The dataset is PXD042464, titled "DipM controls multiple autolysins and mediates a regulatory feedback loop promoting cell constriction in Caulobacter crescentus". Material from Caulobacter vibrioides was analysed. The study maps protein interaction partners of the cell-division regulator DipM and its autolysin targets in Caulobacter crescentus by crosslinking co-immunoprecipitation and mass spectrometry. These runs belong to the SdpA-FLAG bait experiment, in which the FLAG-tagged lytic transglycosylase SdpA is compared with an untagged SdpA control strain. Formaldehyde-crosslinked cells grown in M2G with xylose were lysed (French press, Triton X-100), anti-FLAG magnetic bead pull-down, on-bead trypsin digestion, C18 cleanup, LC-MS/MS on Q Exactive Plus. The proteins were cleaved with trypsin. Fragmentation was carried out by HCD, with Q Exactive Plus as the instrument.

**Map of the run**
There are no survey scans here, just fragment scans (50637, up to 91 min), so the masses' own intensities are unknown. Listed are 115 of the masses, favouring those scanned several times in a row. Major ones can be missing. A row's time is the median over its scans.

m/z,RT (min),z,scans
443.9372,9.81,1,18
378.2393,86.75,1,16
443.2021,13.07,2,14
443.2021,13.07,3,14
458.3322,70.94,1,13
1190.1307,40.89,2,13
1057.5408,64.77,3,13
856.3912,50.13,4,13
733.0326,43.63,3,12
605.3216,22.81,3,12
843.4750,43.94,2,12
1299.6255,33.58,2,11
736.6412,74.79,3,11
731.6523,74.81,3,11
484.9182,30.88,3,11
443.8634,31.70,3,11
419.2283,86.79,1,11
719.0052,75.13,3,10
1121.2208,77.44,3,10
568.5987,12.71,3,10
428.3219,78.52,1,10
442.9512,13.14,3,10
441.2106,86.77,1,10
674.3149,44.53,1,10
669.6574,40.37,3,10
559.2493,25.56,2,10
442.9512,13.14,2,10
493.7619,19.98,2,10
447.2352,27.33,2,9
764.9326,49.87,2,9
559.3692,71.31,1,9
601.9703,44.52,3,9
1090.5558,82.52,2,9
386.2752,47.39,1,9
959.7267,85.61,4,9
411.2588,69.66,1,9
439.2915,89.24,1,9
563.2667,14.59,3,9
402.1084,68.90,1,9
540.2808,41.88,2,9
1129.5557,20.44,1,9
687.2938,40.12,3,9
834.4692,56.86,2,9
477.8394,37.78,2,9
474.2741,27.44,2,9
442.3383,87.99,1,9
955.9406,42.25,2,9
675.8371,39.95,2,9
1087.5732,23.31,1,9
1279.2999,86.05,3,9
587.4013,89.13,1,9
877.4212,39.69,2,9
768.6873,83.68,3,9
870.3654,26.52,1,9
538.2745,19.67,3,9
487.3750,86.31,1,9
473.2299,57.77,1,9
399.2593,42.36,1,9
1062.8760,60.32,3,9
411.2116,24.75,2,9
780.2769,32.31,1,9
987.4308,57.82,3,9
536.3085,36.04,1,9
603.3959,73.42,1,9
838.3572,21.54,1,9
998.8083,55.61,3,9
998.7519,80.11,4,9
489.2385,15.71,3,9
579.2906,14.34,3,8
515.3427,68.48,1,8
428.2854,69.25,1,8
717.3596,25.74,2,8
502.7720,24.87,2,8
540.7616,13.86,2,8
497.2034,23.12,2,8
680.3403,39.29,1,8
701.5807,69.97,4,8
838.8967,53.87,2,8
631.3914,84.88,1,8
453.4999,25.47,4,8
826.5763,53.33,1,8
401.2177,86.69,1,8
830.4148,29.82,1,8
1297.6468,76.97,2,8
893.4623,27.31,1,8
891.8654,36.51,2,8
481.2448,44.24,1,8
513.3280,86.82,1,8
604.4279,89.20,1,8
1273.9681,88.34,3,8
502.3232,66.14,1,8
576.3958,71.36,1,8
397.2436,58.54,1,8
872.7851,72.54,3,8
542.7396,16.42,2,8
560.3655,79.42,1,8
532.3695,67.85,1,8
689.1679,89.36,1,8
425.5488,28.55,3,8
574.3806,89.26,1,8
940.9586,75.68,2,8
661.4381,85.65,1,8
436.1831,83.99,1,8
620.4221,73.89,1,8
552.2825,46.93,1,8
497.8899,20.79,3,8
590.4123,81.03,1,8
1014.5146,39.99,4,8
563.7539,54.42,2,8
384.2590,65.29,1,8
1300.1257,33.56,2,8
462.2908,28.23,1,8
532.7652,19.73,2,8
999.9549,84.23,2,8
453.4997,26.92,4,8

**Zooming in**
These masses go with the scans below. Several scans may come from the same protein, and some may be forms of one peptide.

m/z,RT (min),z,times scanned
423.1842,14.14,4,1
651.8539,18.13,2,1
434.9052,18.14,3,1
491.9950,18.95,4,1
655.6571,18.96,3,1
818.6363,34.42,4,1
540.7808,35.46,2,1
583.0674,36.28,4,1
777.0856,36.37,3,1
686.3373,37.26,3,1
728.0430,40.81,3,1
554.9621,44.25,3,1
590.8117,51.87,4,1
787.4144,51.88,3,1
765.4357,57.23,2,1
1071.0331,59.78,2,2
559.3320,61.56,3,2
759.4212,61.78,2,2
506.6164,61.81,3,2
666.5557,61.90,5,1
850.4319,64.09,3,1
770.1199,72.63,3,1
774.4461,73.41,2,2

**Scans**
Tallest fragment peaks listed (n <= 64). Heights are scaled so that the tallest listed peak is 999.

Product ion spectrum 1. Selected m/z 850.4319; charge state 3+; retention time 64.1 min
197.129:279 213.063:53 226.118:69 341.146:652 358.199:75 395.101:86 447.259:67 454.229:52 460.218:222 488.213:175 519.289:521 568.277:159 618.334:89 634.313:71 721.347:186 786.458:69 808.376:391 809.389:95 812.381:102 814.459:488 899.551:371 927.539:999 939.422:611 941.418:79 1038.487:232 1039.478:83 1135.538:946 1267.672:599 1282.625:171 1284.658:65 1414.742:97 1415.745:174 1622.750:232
Peak annotations:
519.289	y5+
634.313	y6+ +D
721.347	y7+ +S
808.376	y8+ +S
939.422	y9+ +M
1038.487	y10+ +V
1135.538	y11+ +P
568.277	y11++
1282.625	y12+ +F
1622.750	y16+
618.334	b5+
358.199	b6++ +P
814.459	b7+ +V
927.539	b8+ +L
1267.672	b12+
1414.742	b13+ +F
786.458	a7+
899.551	a8+
197.129	internal PV
226.118	internal PAG
341.146	internal PAGD
488.213	internal PAGDF
Peptide call: SRFNLPVLPAGDFPVMSSDGLSSR, high
Protein: Beta sliding clamp (dnaN, B8GXP6)

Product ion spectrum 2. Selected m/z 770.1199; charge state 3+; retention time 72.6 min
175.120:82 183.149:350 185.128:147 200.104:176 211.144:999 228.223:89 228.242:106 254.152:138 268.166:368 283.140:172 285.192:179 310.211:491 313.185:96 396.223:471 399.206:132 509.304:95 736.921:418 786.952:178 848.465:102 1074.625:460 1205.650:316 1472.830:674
Peak annotations:
1074.625	y10+
1205.650	y11+ +M
1472.830	y14+ +PGI
736.921	y14++
200.104	b3+ +AAG
313.185	b4+ +I
396.223	b5-H2O+
509.304	b6-H2O+
285.192	a4+
183.149	internal IP-CO
211.144	internal IP
254.152	internal VPG
268.166	internal PGI
310.211	internal PIV
399.206	internal PGIM
Peptide call: AAGITIPIVPGIMPVTNFAGLKK, low
Protein: Methylenetetrahydrofolate reductase (CCNA_02224, A0A0H3C9A8), if the peptide is right

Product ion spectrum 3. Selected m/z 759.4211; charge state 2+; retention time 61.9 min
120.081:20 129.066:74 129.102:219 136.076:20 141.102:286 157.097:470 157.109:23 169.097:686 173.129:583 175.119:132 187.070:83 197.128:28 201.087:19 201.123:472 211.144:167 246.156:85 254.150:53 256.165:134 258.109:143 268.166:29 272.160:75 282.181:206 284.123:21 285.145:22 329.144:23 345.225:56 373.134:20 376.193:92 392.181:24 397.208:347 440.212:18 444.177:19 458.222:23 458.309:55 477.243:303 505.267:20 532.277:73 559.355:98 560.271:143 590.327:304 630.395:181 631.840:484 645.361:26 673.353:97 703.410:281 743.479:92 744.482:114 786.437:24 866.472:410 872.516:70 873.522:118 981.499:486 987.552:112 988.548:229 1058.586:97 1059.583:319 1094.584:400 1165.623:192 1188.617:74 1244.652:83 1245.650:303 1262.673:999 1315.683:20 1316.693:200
Peak annotations:
175.119	y1+ +R
376.193	y3+ +SN
477.243	y4+ +T
590.327	y5+ +I
703.410	y6+ +L
866.472	y7+ +Y
981.499	y8+ +D
1094.584	y9+ +L
1165.623	y10+ +A
1262.673	y11+ +P
631.840	y11++
157.097	b2+ +GV
256.165	b3+ +V
157.109	y1-H2O+
1244.652	y11-H2O+
1245.650	y11-NH3+
129.102	a2+
141.102	internal PA-CO
169.097	internal PA
197.128	internal VP
268.166	internal VPA
282.181	internal PAL
392.181	internal LDY
397.208	internal PALD
505.267	internal LDYL
560.271	internal PALDY
673.353	internal PALDYL
136.076	immonium Y
Peptide call: GVVPALDYLITSNR, high
Protein: Glutamate synthase (NADPH) small chain GltD (gltD, A0A0H3CCY2)

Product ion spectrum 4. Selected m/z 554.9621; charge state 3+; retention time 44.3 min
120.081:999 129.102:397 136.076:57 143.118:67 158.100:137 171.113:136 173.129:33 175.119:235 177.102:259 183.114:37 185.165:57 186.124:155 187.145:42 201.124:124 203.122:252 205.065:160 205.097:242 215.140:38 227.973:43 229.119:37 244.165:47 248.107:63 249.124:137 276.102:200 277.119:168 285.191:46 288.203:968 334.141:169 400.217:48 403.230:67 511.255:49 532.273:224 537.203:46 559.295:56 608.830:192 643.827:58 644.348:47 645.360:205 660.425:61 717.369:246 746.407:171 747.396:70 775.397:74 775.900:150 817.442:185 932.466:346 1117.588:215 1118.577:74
Peak annotations:
175.119	y1+ +R
288.203	y2+ +L
403.230	y3+ +D
532.273	y4+ +E
645.360	y5+ +L
746.407	y6+ +T
817.442	y7+ +A
932.466	y8+ +D
1117.588	y10+ +GK
559.295	y10++
608.830	y11++ +V
775.397	y14++ +GFE
171.113	b2+ +LG
400.217	y7-H2O++
143.118	a2+
177.102	internal GF-CO
186.124	internal GK
187.145	internal TL-CO
201.124	internal EV-CO
205.097	internal GF
215.140	internal TL
229.119	internal EV
249.124	internal FE-CO
277.119	internal FE
285.191	internal VGK
334.141	internal GFE
120.081	immonium F
Peptide call: LGFEVGKDATLEDLR, high
Protein: Glutamate synthase (NADPH) small chain GltD (gltD, A0A0H3CCY2)

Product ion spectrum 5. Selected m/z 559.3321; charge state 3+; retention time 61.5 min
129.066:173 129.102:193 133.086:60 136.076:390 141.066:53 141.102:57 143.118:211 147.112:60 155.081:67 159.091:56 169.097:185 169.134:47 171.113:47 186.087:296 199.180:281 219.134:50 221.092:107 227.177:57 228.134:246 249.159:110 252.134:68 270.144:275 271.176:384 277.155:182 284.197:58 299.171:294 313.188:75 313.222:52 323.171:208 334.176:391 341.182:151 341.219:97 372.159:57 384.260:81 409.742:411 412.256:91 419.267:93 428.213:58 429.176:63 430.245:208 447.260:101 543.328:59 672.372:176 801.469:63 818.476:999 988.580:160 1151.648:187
Peak annotations:
147.112	y1+ +K
818.476	y7+
409.742	y7++
988.580	y9+ +GI
1151.648	y10+ +Y
129.066	b2+ +AG
186.087	b3+ +G
299.171	b4+ +L
412.256	b5+ +L
129.102	y1-H2O+
271.176	a4+
384.260	a5+
228.134	internal GGL
284.197	internal GLL
334.176	internal IYG
341.219	internal GGLL
430.245	internal PGFK
447.260	internal LIYG
543.328	internal PGFKL
672.372	internal PGFKLE
136.076	immonium Y
Peptide call: AGGLLIYGIPGFKLEK, high
Protein: Glutamate synthase (NADPH) small chain GltD (gltD, A0A0H3CCY2)

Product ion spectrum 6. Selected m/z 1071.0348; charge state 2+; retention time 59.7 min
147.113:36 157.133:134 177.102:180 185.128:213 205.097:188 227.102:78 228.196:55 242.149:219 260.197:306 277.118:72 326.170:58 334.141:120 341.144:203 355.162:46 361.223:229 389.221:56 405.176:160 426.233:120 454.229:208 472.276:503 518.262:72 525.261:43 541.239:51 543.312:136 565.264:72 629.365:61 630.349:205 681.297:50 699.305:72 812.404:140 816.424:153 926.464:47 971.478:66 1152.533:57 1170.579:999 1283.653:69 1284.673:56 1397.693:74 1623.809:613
Peak annotations:
147.113	y1+ +K
260.197	y2+ +L
472.276	y4+ +PD
543.312	y5+ +A
630.349	y6+ +S
816.424	y7+ +W
1170.579	y10+ +PEQ
1283.653	y11+ +L
1397.693	y12+ +N
1623.809	y14+ +PE
812.404	y14++
185.128	b2+ +AL
242.149	b3+ +G
389.221	b4+ +F
518.262	b5+ +E
971.478	b9+
926.464	y8-H2O+
157.133	a2+
361.223	a4+
177.102	internal GF-CO
205.097	internal GF
227.102	internal EP
277.118	internal FE
326.170	internal PDL
334.141	internal GFE
341.144	internal PEN
355.162	internal PEQ
454.229	internal PENL
541.239	internal PEQW
699.305	internal PEQWSA
Peptide call: ALGFEPENLPEQWSAPDLK, high
Protein: Glutamate synthase (NADPH) small chain GltD (gltD, A0A0H3CCY2)

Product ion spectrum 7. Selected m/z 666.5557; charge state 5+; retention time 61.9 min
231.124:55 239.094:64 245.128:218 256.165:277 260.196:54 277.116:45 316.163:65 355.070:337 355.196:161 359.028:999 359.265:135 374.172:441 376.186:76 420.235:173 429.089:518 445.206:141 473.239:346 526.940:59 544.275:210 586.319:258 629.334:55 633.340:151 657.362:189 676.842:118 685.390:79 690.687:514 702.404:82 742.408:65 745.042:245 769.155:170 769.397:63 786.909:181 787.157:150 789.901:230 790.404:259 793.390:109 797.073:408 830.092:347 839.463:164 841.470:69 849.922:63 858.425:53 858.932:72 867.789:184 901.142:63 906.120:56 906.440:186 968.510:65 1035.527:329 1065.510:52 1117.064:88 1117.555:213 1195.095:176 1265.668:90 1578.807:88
Peak annotations:
260.196	y2+ +LK
359.265	y3+ +V
702.404	y6+ +DID
839.463	y7+ +H
420.235	y7++
968.510	y8+ +E
1265.668	y11+ +PSL
633.340	y11++
1578.807	y14+ +PES
789.901	y14++
526.940	y14+++
858.425	y15++ +H
1035.527	y18++ +PEK
690.687	y18+++
1117.064	y19++ +Y
745.042	y19+++
1195.095	y21++ +GV
797.073	y21+++
830.092	y22+++ +V
867.789	y23+++ +L
256.165	b3+ +AIA
629.334	b6+ +PFE
849.922	y15-NH3++
245.128	internal PF
277.116	internal FE
316.163	internal APF
355.196	internal PEK
374.172	internal PFE
376.186	internal FEV
445.206	internal APFE
473.239	internal PFEV
586.319	internal PFEVL
685.390	internal PFEVLV
790.404	y14++ 13C
858.932	y15++ 13C
Peptide call: AIAPFEVLVGVYPEKHPESPSLEHDIDVLK, high
Protein: Methylenetetrahydrofolate reductase (CCNA_02224, A0A0H3C9A8)

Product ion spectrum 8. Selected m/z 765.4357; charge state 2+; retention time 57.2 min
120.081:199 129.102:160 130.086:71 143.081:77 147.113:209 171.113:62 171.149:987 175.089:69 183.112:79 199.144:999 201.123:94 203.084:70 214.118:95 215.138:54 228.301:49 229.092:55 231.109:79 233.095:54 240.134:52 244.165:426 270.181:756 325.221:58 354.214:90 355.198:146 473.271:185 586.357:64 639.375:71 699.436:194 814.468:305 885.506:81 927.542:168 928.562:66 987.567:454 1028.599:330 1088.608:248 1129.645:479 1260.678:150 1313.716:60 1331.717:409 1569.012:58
Peak annotations:
147.113	y1+ +K
244.165	y2+ +P
473.271	y4+ +TQ
586.357	y5+ +L
699.436	y6+ +L
814.468	y7+ +D
927.542	y8+ +L
1028.599	y9+ +T
1129.645	y10+ +T
1260.678	y11+ +M
1331.717	y12+ +A
199.144	b2+ +VV
270.181	b3+ +A
129.102	y1-H2O+
130.086	y1-NH3+
354.214	y3-H2O+
355.198	y3-NH3+
1313.716	y12-H2O+
171.149	a2+
171.113	internal VA
175.089	internal AM-CO
203.084	internal AM
215.138	internal TL
233.095	internal MT
Peptide call: VVAMTTLDLLTQPK, high
Protein: Aminobenzoyl-glutamate utilization protein B (CCNA_01625, A0A0H3C7W5)

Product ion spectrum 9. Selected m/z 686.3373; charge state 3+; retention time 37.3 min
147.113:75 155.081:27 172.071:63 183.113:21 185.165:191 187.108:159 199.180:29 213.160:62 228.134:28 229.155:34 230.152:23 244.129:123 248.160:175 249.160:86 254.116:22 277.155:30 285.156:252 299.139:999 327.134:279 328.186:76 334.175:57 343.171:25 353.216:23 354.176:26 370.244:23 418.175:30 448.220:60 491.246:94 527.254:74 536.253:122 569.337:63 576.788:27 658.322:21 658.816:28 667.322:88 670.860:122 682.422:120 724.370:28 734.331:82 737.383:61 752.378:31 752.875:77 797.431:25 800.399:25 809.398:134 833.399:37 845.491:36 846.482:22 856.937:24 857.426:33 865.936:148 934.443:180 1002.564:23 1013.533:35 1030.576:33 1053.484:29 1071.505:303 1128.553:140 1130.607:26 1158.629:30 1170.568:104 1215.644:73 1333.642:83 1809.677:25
Peak annotations:
147.113	y1+ +K
248.160	y2+ +T
491.246	y5+ +GGE
734.331	y7+ +NE
833.399	y8+ +V
934.443	y9+ +T
1071.505	y10+ +H
536.253	y10++
1170.568	y11+ +V
1333.642	y12+ +Y
667.322	y12++
752.378	y14++ +GL
809.398	y15++ +N
865.936	y16++ +L
327.134	b2+ +YY
724.370	b6+
230.152	y2-H2O+
1053.484	y10-H2O+
527.254	y10-H2O++
576.788	y11-H2O++
658.322	y12-H2O++
658.816	y12-NH3++
800.399	y15-H2O++
856.937	y16-H2O++
857.426	y16-NH3++
299.139	a2+
172.071	internal NG
228.134	internal LN
249.160	internal YL-CO
277.155	internal YL
285.156	internal LNG
334.175	internal GLY
448.220	internal YLNG
Peptide call: YYLNGLYVHTVNEGGETK, high
Protein: Beta sliding clamp (dnaN, B8GXP6)

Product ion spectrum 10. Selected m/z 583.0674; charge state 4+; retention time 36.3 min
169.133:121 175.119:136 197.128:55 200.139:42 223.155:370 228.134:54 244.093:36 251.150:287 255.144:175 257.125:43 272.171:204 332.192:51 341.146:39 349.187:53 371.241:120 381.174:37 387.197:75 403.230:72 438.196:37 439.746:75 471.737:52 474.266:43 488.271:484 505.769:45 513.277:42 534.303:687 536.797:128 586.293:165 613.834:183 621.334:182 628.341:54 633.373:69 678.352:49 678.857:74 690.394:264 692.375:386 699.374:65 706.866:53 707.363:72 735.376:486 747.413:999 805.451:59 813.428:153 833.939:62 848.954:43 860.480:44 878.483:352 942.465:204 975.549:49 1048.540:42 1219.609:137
Peak annotations:
175.119	y1+ +R
272.171	y2+ +P
371.241	y3+ +V
534.303	y4+ +Y
633.373	y5+ +V
690.394	y6+ +G
747.413	y7+ +G
251.150	b2+ +HI
878.483	b8+
439.746	b8++
488.271	b9++ +P
536.797	b10++ +P
613.834	b12++ +PG
678.352	b13++ +E
706.866	b14++ +G
735.376	b15++ +G
255.144	y2-NH3+
860.480	b8-H2O+
223.155	a2+
169.133	internal VP-CO
197.128	internal VP
228.134	internal GGI
244.093	internal GEG
341.146	internal PGEG
349.187	internal PPPG
381.174	internal PPGE
438.196	internal PPGEG
678.857	b13++ 13C
707.363	b14++ 13C
Peptide call: HIVSLRGDPPPGEGGIGGVYVPR, high
Protein: Methylenetetrahydrofolate reductase (CCNA_02224, A0A0H3C9A8)

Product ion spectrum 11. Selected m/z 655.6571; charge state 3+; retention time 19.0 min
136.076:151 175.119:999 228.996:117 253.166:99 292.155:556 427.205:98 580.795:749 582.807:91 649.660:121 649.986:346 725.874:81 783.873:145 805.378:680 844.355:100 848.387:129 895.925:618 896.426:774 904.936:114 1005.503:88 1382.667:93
Peak annotations:
175.119	y1+ +R
427.205	y3+ +HD
292.155	y4++ +R
580.795	y9++
783.873	y13++
848.387	y14++ +E
805.378	b7+
1005.503	b9+ +VT
1382.667	b12+ +VYD
895.925	b15++ +RHD
844.355	y6-NH3+
253.166	b2-NH3+
649.660	prec-H2O+++
649.986	prec-NH3+++
136.076	immonium Y
896.426	b15++ 13C
Peptide call: LREAGYDVTVYDRHDR, fairly high
Protein: Glutamate synthase (NADPH) small chain GltD (gltD, A0A0H3CCY2)

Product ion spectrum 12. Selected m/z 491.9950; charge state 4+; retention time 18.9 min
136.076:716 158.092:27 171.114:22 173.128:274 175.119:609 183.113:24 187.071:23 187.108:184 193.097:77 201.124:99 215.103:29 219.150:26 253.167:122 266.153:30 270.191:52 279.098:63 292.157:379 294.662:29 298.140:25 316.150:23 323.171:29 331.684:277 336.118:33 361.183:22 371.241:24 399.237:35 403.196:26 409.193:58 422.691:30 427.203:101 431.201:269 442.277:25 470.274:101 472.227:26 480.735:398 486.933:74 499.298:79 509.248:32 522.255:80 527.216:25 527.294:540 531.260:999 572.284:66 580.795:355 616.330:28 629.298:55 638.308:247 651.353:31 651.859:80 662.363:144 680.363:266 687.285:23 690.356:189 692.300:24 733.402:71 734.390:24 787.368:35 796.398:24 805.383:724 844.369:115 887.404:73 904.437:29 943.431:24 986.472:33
Same neutral mass as scan 11, in a different charge state and at about the same time. Recurring here: scan 11's b7+, y1+, y3+, y4++ and y9++.
Peak annotations:
175.119	y1+ +R
427.203	y3+ +HD
292.157	y4++ +R
431.201	y6++ +YD
480.735	y7++ +V
531.260	y8++ +T
580.795	y9++ +V
638.308	y10++ +D
270.191	b2+ +LR
399.237	b3+ +E
470.274	b4+ +A
527.294	b5+ +G
690.356	b6+ +Y
805.383	b7+ +D
403.196	b7++
158.092	y1-NH3+
409.193	y3-H2O+
844.369	y6-NH3+
422.691	y6-NH3++
943.431	y7-NH3+
472.227	y7-NH3++
522.255	y8-H2O++
572.284	y9-NH3++
629.298	y10-H2O++
253.167	b2-NH3+
787.368	b7-H2O+
887.404	b15-NH3++
371.241	a3+
442.277	a4+
499.298	a5+
662.363	a6+
173.128	internal VT-CO
183.113	internal VT-H2O
187.108	internal DV-CO
201.124	internal VT
215.103	internal DV
279.098	internal YD
298.140	internal DVT-H2O
316.150	internal DVT
336.118	internal GYD
136.076	immonium Y
Peptide call: LREAGYDVTVYDRHDR, high
Protein: Glutamate synthase (NADPH) small chain GltD (gltD, A0A0H3CCY2)

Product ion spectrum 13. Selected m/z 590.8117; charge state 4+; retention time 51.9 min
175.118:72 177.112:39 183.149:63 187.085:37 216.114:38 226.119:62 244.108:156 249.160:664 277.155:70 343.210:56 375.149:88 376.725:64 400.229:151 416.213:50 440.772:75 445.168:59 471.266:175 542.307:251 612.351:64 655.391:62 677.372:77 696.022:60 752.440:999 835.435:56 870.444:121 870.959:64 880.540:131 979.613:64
Peak annotations:
175.118	y1+ +R
343.210	y3+ +PA
400.229	y4+ +G
471.266	y5+ +A
542.307	y6+ +A
655.391	y7+ +L
752.440	y8+ +P
376.725	y8++
880.540	y9+ +K
440.772	y9++
979.613	y10+ +V
677.372	y13++ +MGW
870.444	y16++ +AWE
277.155	b2+ +YL
249.160	a2+
216.114	internal GW-CO
226.119	internal AGP
244.108	internal GW
375.149	internal MGW
416.213	internal TDKA
Peptide call: YLTDKAWEMGWVKPLAAGPAR, high
Protein: Glutamate synthase (NADPH) small chain GltD (gltD, A0A0H3CCY2)

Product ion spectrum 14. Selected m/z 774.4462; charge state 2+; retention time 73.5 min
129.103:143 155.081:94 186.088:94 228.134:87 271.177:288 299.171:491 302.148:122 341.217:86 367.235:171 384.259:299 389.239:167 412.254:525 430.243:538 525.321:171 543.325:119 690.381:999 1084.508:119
Compared with scan 5, the neutral mass is about 128.10 Da lighter. Shared peaks include scan 5's b3+, b4+ and b5+. Shifted by that mass: scan 5's y7+ to 690.381 (y6+ here).
Peak annotations:
389.239	y3+ +KLE
690.381	y6+ +PGF
186.088	b3+ +AGG
299.171	b4+ +L
412.254	b5+ +L
271.177	a4+
384.259	a5+
155.081	internal PG
228.134	internal GGL
302.148	internal PGF
341.217	internal GGLL
430.243	internal PGFK
543.325	internal PGFKL
Peptide call: AGGLLIYGIPGFKLE, fairly high
Protein: Glutamate synthase (NADPH) small chain GltD (gltD, A0A0H3CCY2)

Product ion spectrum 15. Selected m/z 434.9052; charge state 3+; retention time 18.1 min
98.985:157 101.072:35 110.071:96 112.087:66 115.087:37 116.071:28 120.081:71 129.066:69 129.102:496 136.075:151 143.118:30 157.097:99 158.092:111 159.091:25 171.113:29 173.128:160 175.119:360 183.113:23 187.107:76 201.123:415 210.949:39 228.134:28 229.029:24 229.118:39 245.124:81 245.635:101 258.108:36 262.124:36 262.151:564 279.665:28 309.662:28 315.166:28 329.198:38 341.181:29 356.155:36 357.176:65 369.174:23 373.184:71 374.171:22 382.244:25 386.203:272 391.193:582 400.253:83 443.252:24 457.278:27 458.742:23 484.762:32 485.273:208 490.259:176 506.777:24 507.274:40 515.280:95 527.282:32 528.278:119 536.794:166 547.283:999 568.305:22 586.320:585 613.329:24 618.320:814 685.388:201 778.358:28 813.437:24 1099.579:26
Peak annotations:
175.119	y1+ +R
262.151	y2+ +S
391.193	y3+ +E
490.259	y4+ +V
245.635	y4++
547.283	y5+ +G
618.320	y6+ +A
309.662	y6++
201.123	b2+ +SL
400.253	b4+ +KA
515.280	b5+ +D
586.320	b6+ +A
685.388	b7+ +V
158.092	y1-NH3+
245.124	y2-NH3+
373.184	y3-H2O+
374.171	y3-NH3+
386.203	y8-NH3++
183.113	b2-H2O+
382.244	b4-H2O+
568.305	b6-H2O+
173.128	a2+
101.072	internal AG-CO
129.066	internal AG
129.102	internal GV-CO
143.118	internal AV-CO
157.097	internal GV
171.113	internal AV
228.134	internal VAG
229.118	internal VE
258.108	internal ADA
315.166	internal KAD
357.176	internal ADAV
112.087	immonium R-NH3
Peptide call: SLKADAVAGVESR, high
Protein: Aminobenzoyl-glutamate utilization protein B (CCNA_01625, A0A0H3C7W5)

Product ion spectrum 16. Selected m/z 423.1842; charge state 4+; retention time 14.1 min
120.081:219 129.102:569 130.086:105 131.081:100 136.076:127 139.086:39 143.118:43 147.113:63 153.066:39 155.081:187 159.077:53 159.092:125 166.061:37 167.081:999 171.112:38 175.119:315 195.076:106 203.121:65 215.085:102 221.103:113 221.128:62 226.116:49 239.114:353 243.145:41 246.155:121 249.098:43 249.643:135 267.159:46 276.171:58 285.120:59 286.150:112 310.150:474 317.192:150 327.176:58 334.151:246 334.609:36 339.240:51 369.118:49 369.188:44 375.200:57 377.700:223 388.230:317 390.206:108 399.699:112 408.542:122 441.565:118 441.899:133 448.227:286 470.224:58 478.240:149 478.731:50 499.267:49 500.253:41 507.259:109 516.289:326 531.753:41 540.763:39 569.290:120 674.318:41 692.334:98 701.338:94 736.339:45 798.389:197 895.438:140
Peak annotations: no ion series assigned
Peptide call: unidentified

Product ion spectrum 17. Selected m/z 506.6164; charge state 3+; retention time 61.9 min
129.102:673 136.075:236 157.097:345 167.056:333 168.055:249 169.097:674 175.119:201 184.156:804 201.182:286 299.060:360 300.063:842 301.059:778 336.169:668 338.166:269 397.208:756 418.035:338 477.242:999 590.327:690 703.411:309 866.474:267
The same neutral mass as scan 3, in a different charge state and at about the same time. The peaks in common include that scan's b2+, y1+, y4+, y5+, y6+ and y7+.
Peak annotations:
175.119	y1+ +R
477.242	y4+ +TSN
590.327	y5+ +I
703.411	y6+ +L
866.474	y7+ +Y
157.097	b2+ +GV
129.102	a2+
397.208	internal PALD
136.075	immonium Y
Peptide call: GVVPALDYLITSNR, fairly high
Protein: Glutamate synthase (NADPH) small chain GltD (gltD, A0A0H3CCY2)

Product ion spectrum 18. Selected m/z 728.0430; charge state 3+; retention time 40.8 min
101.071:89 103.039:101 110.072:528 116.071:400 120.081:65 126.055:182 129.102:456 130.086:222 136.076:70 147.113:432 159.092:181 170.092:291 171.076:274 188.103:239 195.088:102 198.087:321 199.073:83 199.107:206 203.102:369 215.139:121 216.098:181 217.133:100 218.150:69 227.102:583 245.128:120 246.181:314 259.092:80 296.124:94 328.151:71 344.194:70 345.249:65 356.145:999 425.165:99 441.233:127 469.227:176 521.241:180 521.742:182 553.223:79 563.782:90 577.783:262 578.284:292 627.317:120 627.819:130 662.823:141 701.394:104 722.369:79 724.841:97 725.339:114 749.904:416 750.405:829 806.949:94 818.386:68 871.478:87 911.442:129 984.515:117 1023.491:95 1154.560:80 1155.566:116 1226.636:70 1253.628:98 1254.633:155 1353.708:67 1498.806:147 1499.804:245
Peak annotations:
147.113	y1+ +K
246.181	y2+ +V
345.249	y3+ +V
1498.806	y14+
749.904	y14++
216.098	b2+ +QS
129.102	y1-H2O+
130.086	y1-NH3+
198.087	b2-H2O+
199.073	b2-NH3+
296.124	b3-NH3+
425.165	b4-NH3+
553.223	b5-H2O+
101.071	a1+
188.103	a2+
722.369	prec-NH3+++
356.145	internal PEE
469.227	internal PEEI
120.081	immonium F
1499.804	y14+ 13C
Peptide call: QSPEEIPGGDFDRPAQLVVK, fairly high
Protein: Glutamate synthase (NADPH) small chain GltD (gltD, A0A0H3CCY2)

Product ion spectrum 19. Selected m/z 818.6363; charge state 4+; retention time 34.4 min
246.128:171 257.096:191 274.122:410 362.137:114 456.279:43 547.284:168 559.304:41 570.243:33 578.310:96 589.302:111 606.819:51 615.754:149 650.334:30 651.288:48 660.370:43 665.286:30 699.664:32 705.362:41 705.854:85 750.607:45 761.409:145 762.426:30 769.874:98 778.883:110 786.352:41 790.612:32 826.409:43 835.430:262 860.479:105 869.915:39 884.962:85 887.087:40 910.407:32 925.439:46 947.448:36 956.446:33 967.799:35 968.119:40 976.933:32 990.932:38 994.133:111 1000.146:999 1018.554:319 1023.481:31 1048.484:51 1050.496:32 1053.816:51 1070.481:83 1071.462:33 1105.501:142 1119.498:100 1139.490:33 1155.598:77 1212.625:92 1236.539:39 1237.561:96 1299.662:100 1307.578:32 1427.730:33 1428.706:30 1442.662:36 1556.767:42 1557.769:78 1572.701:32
Peak annotations:
547.284	y5+
660.370	y6+ +I
761.409	y7+ +T
860.479	y8+ +V
1018.554	y10+ +GT
1155.598	y11+ +H
578.310	y11++
1212.625	y12+ +G
606.819	y12++
1299.662	y13+ +S
650.334	y13++
1427.730	y14+ +Q
1556.767	y15+ +E
778.883	y15++
835.430	y16++ +I
884.962	y17++ +V
1050.496	y20++ +GNC[+57.0215]
967.799	y26+++
1000.146	y27+++ +P
274.122	b2+ +IC[+57.0215]
705.362	y14-H2O++
705.854	y14-NH3++
769.874	y15-H2O++
826.409	y16-H2O++
956.446	y18-NH3++
1442.662	y26-NH3++
246.128	a2+
Peptide call: IC[+57.0215]PQDRLC[+57.0215]EGNC[+57.0215]VIEQSGHGTVTIGSVER, high
Protein: Glutamate synthase (NADPH) small chain GltD (gltD, A0A0H3CCY2)
Another precursor seems to contribute: GALSAMGMDNVSAAGAGR (2+), giving y7+ 589.302, y11+ 1048.484, y12+ 1105.501, y13+ 1236.539, y14+ 1307.578

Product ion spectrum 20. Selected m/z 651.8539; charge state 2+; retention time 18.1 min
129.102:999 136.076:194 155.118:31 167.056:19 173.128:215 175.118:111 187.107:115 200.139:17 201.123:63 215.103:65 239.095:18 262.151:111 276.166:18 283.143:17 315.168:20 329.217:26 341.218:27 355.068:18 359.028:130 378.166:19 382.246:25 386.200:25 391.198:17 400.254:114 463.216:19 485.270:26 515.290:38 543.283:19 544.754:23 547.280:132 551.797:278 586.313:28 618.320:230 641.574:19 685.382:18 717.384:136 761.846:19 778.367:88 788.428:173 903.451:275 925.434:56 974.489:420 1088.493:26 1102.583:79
Same neutral mass as scan 15, in a different charge state and at about the same time. Recurring here: that scan's b5+, b6+, b7+, y1+, y2+, y3+, y5+ and y6+.
Peak annotations:
175.118	y1+ +R
262.151	y2+ +S
391.198	y3+ +E
547.280	y5+ +GV
618.320	y6+ +A
717.384	y7+ +V
788.428	y8+ +A
903.451	y9+ +D
974.489	y10+ +A
1102.583	y11+ +K
551.797	y11++
201.123	b2+ +SL
329.217	b3+ +K
400.254	b4+ +A
515.290	b5+ +D
586.313	b6+ +A
685.382	b7+ +V
386.200	y8-NH3++
543.283	y11-NH3++
382.246	b4-H2O+
173.128	a2+
200.139	internal KA
315.168	internal KAD
Peptide call: SLKADAVAGVESR, high
Protein: Aminobenzoyl-glutamate utilization protein B (CCNA_01625, A0A0H3C7W5)

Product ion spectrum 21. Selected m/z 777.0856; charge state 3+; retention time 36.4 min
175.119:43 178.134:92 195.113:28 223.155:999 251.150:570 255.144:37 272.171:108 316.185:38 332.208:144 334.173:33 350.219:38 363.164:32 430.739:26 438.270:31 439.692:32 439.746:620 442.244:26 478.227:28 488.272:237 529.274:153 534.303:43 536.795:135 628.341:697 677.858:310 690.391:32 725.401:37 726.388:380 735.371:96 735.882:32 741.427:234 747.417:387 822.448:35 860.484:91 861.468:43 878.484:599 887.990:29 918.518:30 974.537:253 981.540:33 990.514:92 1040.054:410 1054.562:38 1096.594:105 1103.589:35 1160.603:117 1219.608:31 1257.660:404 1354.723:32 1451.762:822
The same neutral mass as scan 10, at another charge and at about the same time. Shared peaks include that scan's b9++, b10++, b15++, y1+, y2+, y4+, y6+ and y7+.
Peak annotations:
175.119	y1+ +R
272.171	y2+ +P
534.303	y4+ +YV
690.391	y6+ +GV
747.417	y7+ +G
974.537	y10+ +GGI
1103.589	y11+ +E
1160.603	y12+ +G
1257.660	y13+ +P
1354.723	y14+ +P
677.858	y14++
1451.762	y15+ +P
726.388	y15++
990.514	y20++
1040.054	y21++ +V
1096.594	y22++ +I
251.150	b2+ +HI
350.219	b3+ +V
878.484	b8+
439.746	b8++
488.272	b9++ +P
536.795	b10++ +P
735.371	b15++
255.144	y2-NH3+
332.208	b3-H2O+
861.468	b8-NH3+
430.739	b8-H2O++
223.155	a2+
195.113	internal PP
442.244	internal LRGD
478.227	internal PPPGE
Peptide call: HIVSLRGDPPPGEGGIGGVYVPR, high
Protein: Methylenetetrahydrofolate reductase (CCNA_02224, A0A0H3C9A8)

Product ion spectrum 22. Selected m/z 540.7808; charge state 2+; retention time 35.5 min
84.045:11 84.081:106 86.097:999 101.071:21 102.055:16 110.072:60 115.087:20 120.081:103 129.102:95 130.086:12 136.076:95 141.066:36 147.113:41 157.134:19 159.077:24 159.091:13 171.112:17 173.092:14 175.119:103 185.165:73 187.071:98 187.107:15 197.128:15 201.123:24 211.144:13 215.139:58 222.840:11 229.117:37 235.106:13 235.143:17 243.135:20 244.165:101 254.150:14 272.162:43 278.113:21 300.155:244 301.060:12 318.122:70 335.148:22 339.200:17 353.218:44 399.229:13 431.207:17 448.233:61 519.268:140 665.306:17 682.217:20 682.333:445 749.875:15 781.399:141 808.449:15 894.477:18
Peak annotations:
175.119	y1+ +R
335.148	y2+ +C[+57.0215]
448.233	y3+ +I
519.268	y4+ +A
682.333	y5+ +Y
781.399	y6+ +V
894.477	y7+ +L
187.071	b2+ +AD
300.155	b3+ +L
399.229	b4+ +V
318.122	y2-NH3+
431.207	y3-NH3+
665.306	y5-NH3+
159.077	a2+
272.162	a3+
201.123	internal DL-CO
229.117	internal DL
235.106	internal YA
86.097	immonium L/I
136.076	immonium Y
Peptide call: ADLVYAIC[+57.0215]R, high
Protein: Methylenetetrahydrofolate reductase (CCNA_02224, A0A0H3C9A8)

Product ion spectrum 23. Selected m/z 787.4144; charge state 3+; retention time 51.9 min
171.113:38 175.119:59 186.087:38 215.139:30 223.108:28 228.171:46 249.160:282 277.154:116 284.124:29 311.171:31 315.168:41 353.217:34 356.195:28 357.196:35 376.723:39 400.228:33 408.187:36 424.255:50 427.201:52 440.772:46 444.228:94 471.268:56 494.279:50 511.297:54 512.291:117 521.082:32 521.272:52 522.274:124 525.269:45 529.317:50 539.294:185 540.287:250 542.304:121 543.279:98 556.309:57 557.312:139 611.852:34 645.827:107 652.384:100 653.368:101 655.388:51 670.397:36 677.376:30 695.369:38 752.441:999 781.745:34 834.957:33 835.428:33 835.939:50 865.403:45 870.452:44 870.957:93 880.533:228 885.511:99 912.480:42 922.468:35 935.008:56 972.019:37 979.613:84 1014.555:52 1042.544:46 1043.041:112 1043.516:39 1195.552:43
Same neutral mass as scan 13, at another charge and at about the same time. Recurring here: that scan's y7+, y8+, y8++, y9+, y9++, y10+, y13++ and y16++.
Peak annotations:
175.119	y1+ +R
400.228	y4+ +GPA
471.268	y5+ +A
542.304	y6+ +A
655.388	y7+ +L
752.441	y8+ +P
376.723	y8++
880.533	y9+ +K
440.772	y9++
979.613	y10+ +V
611.852	y12++ +GW
677.376	y13++ +M
870.452	y16++ +AWE
1042.544	y19++ +TDK
277.154	b2+ +YL
311.171	b5++ +TDK
1195.552	b10+
525.269	y6-NH3+
249.160	a2+
781.745	prec-NH3+++
215.139	internal LT
228.171	internal VK
315.168	internal DKA
353.217	internal PLAA
1043.041	y19++ 13C
Peptide call: YLTDKAWEMGWVKPLAAGPAR, high
Protein: Glutamate synthase (NADPH) small chain GltD (gltD, A0A0H3CCY2)

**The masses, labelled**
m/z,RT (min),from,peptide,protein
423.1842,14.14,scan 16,unassigned,-
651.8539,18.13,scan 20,SLKADAVAGVESR,Aminobenzoyl-glutamate utilization protein B (A0A0H3C7W5)
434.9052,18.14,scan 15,SLKADAVAGVESR,Aminobenzoyl-glutamate utilization protein B (A0A0H3C7W5)
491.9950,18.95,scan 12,LREAGYDVTVYDRHDR,gltD
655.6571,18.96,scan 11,LREAGYDVTVYDRHDR,gltD
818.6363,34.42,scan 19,IC[+57.0215]PQDRLC[+57.0215]EGNC[+57.0215]VIEQSGHGTVTIGSVER,gltD
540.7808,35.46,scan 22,ADLVYAIC[+57.0215]R,Methylenetetrahydrofolate reductase (A0A0H3C9A8)
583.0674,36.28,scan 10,HIVSLRGDPPPGEGGIGGVYVPR,Methylenetetrahydrofolate reductase (A0A0H3C9A8)
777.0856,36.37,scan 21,HIVSLRGDPPPGEGGIGGVYVPR,Methylenetetrahydrofolate reductase (A0A0H3C9A8)
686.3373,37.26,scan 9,YYLNGLYVHTVNEGGETK,dnaN
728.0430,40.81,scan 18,QSPEEIPGGDFDRPAQLVVK,gltD
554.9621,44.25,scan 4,LGFEVGKDATLEDLR,gltD
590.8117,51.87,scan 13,YLTDKAWEMGWVKPLAAGPAR,gltD
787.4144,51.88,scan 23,YLTDKAWEMGWVKPLAAGPAR,gltD
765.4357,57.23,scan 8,VVAMTTLDLLTQPK,Aminobenzoyl-glutamate utilization protein B (A0A0H3C7W5)
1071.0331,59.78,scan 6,ALGFEPENLPEQWSAPDLK,gltD
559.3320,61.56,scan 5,AGGLLIYGIPGFKLEK,gltD
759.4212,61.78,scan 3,GVVPALDYLITSNR,gltD
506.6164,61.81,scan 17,GVVPALDYLITSNR,gltD
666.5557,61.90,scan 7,AIAPFEVLVGVYPEKHPESPSLEHDIDVLK,Methylenetetrahydrofolate reductase (A0A0H3C9A8)
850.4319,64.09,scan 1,SRFNLPVLPAGDFPVMSSDGLSSR,dnaN
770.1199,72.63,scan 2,AAGITIPIVPGIMPVTNFAGLKK (uncertain),"Methylenetetrahydrofolate reductase (A0A0H3C9A8), if the peptide is right"
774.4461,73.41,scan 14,AGGLLIYGIPGFKLE,gltD

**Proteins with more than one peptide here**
- Scans 1 and 9: 2 peptides of Beta sliding clamp (dnaN, B8GXP6). These scans cover residues 105-128 and 154-171 of its 372 residues.
- Scans 3, 4, 5, 6, 11, 12, 13, 14, 17, 18, 19 and 23: 9 peptides of Glutamate synthase (NADPH) small chain GltD (gltD, A0A0H3CCY2). These scans cover residues 97-146, 166-197, 216-230, 257-270 and 379-417 of its 481 residues.
- Scans 7, 10, 21 and 22: 3 peptides of Methylenetetrahydrofolate reductase (CCNA_02224, A0A0H3C9A8). These scans cover residues 113-135, 151-180 and 290-298 of its 314 residues. Scan 2 may belong here too.
- Scans 8, 15 and 20: 2 peptides of Aminobenzoyl-glutamate utilization protein B (CCNA_01625, A0A0H3C7W5). These scans cover residues 34-46 and 448-461 of its 539 residues.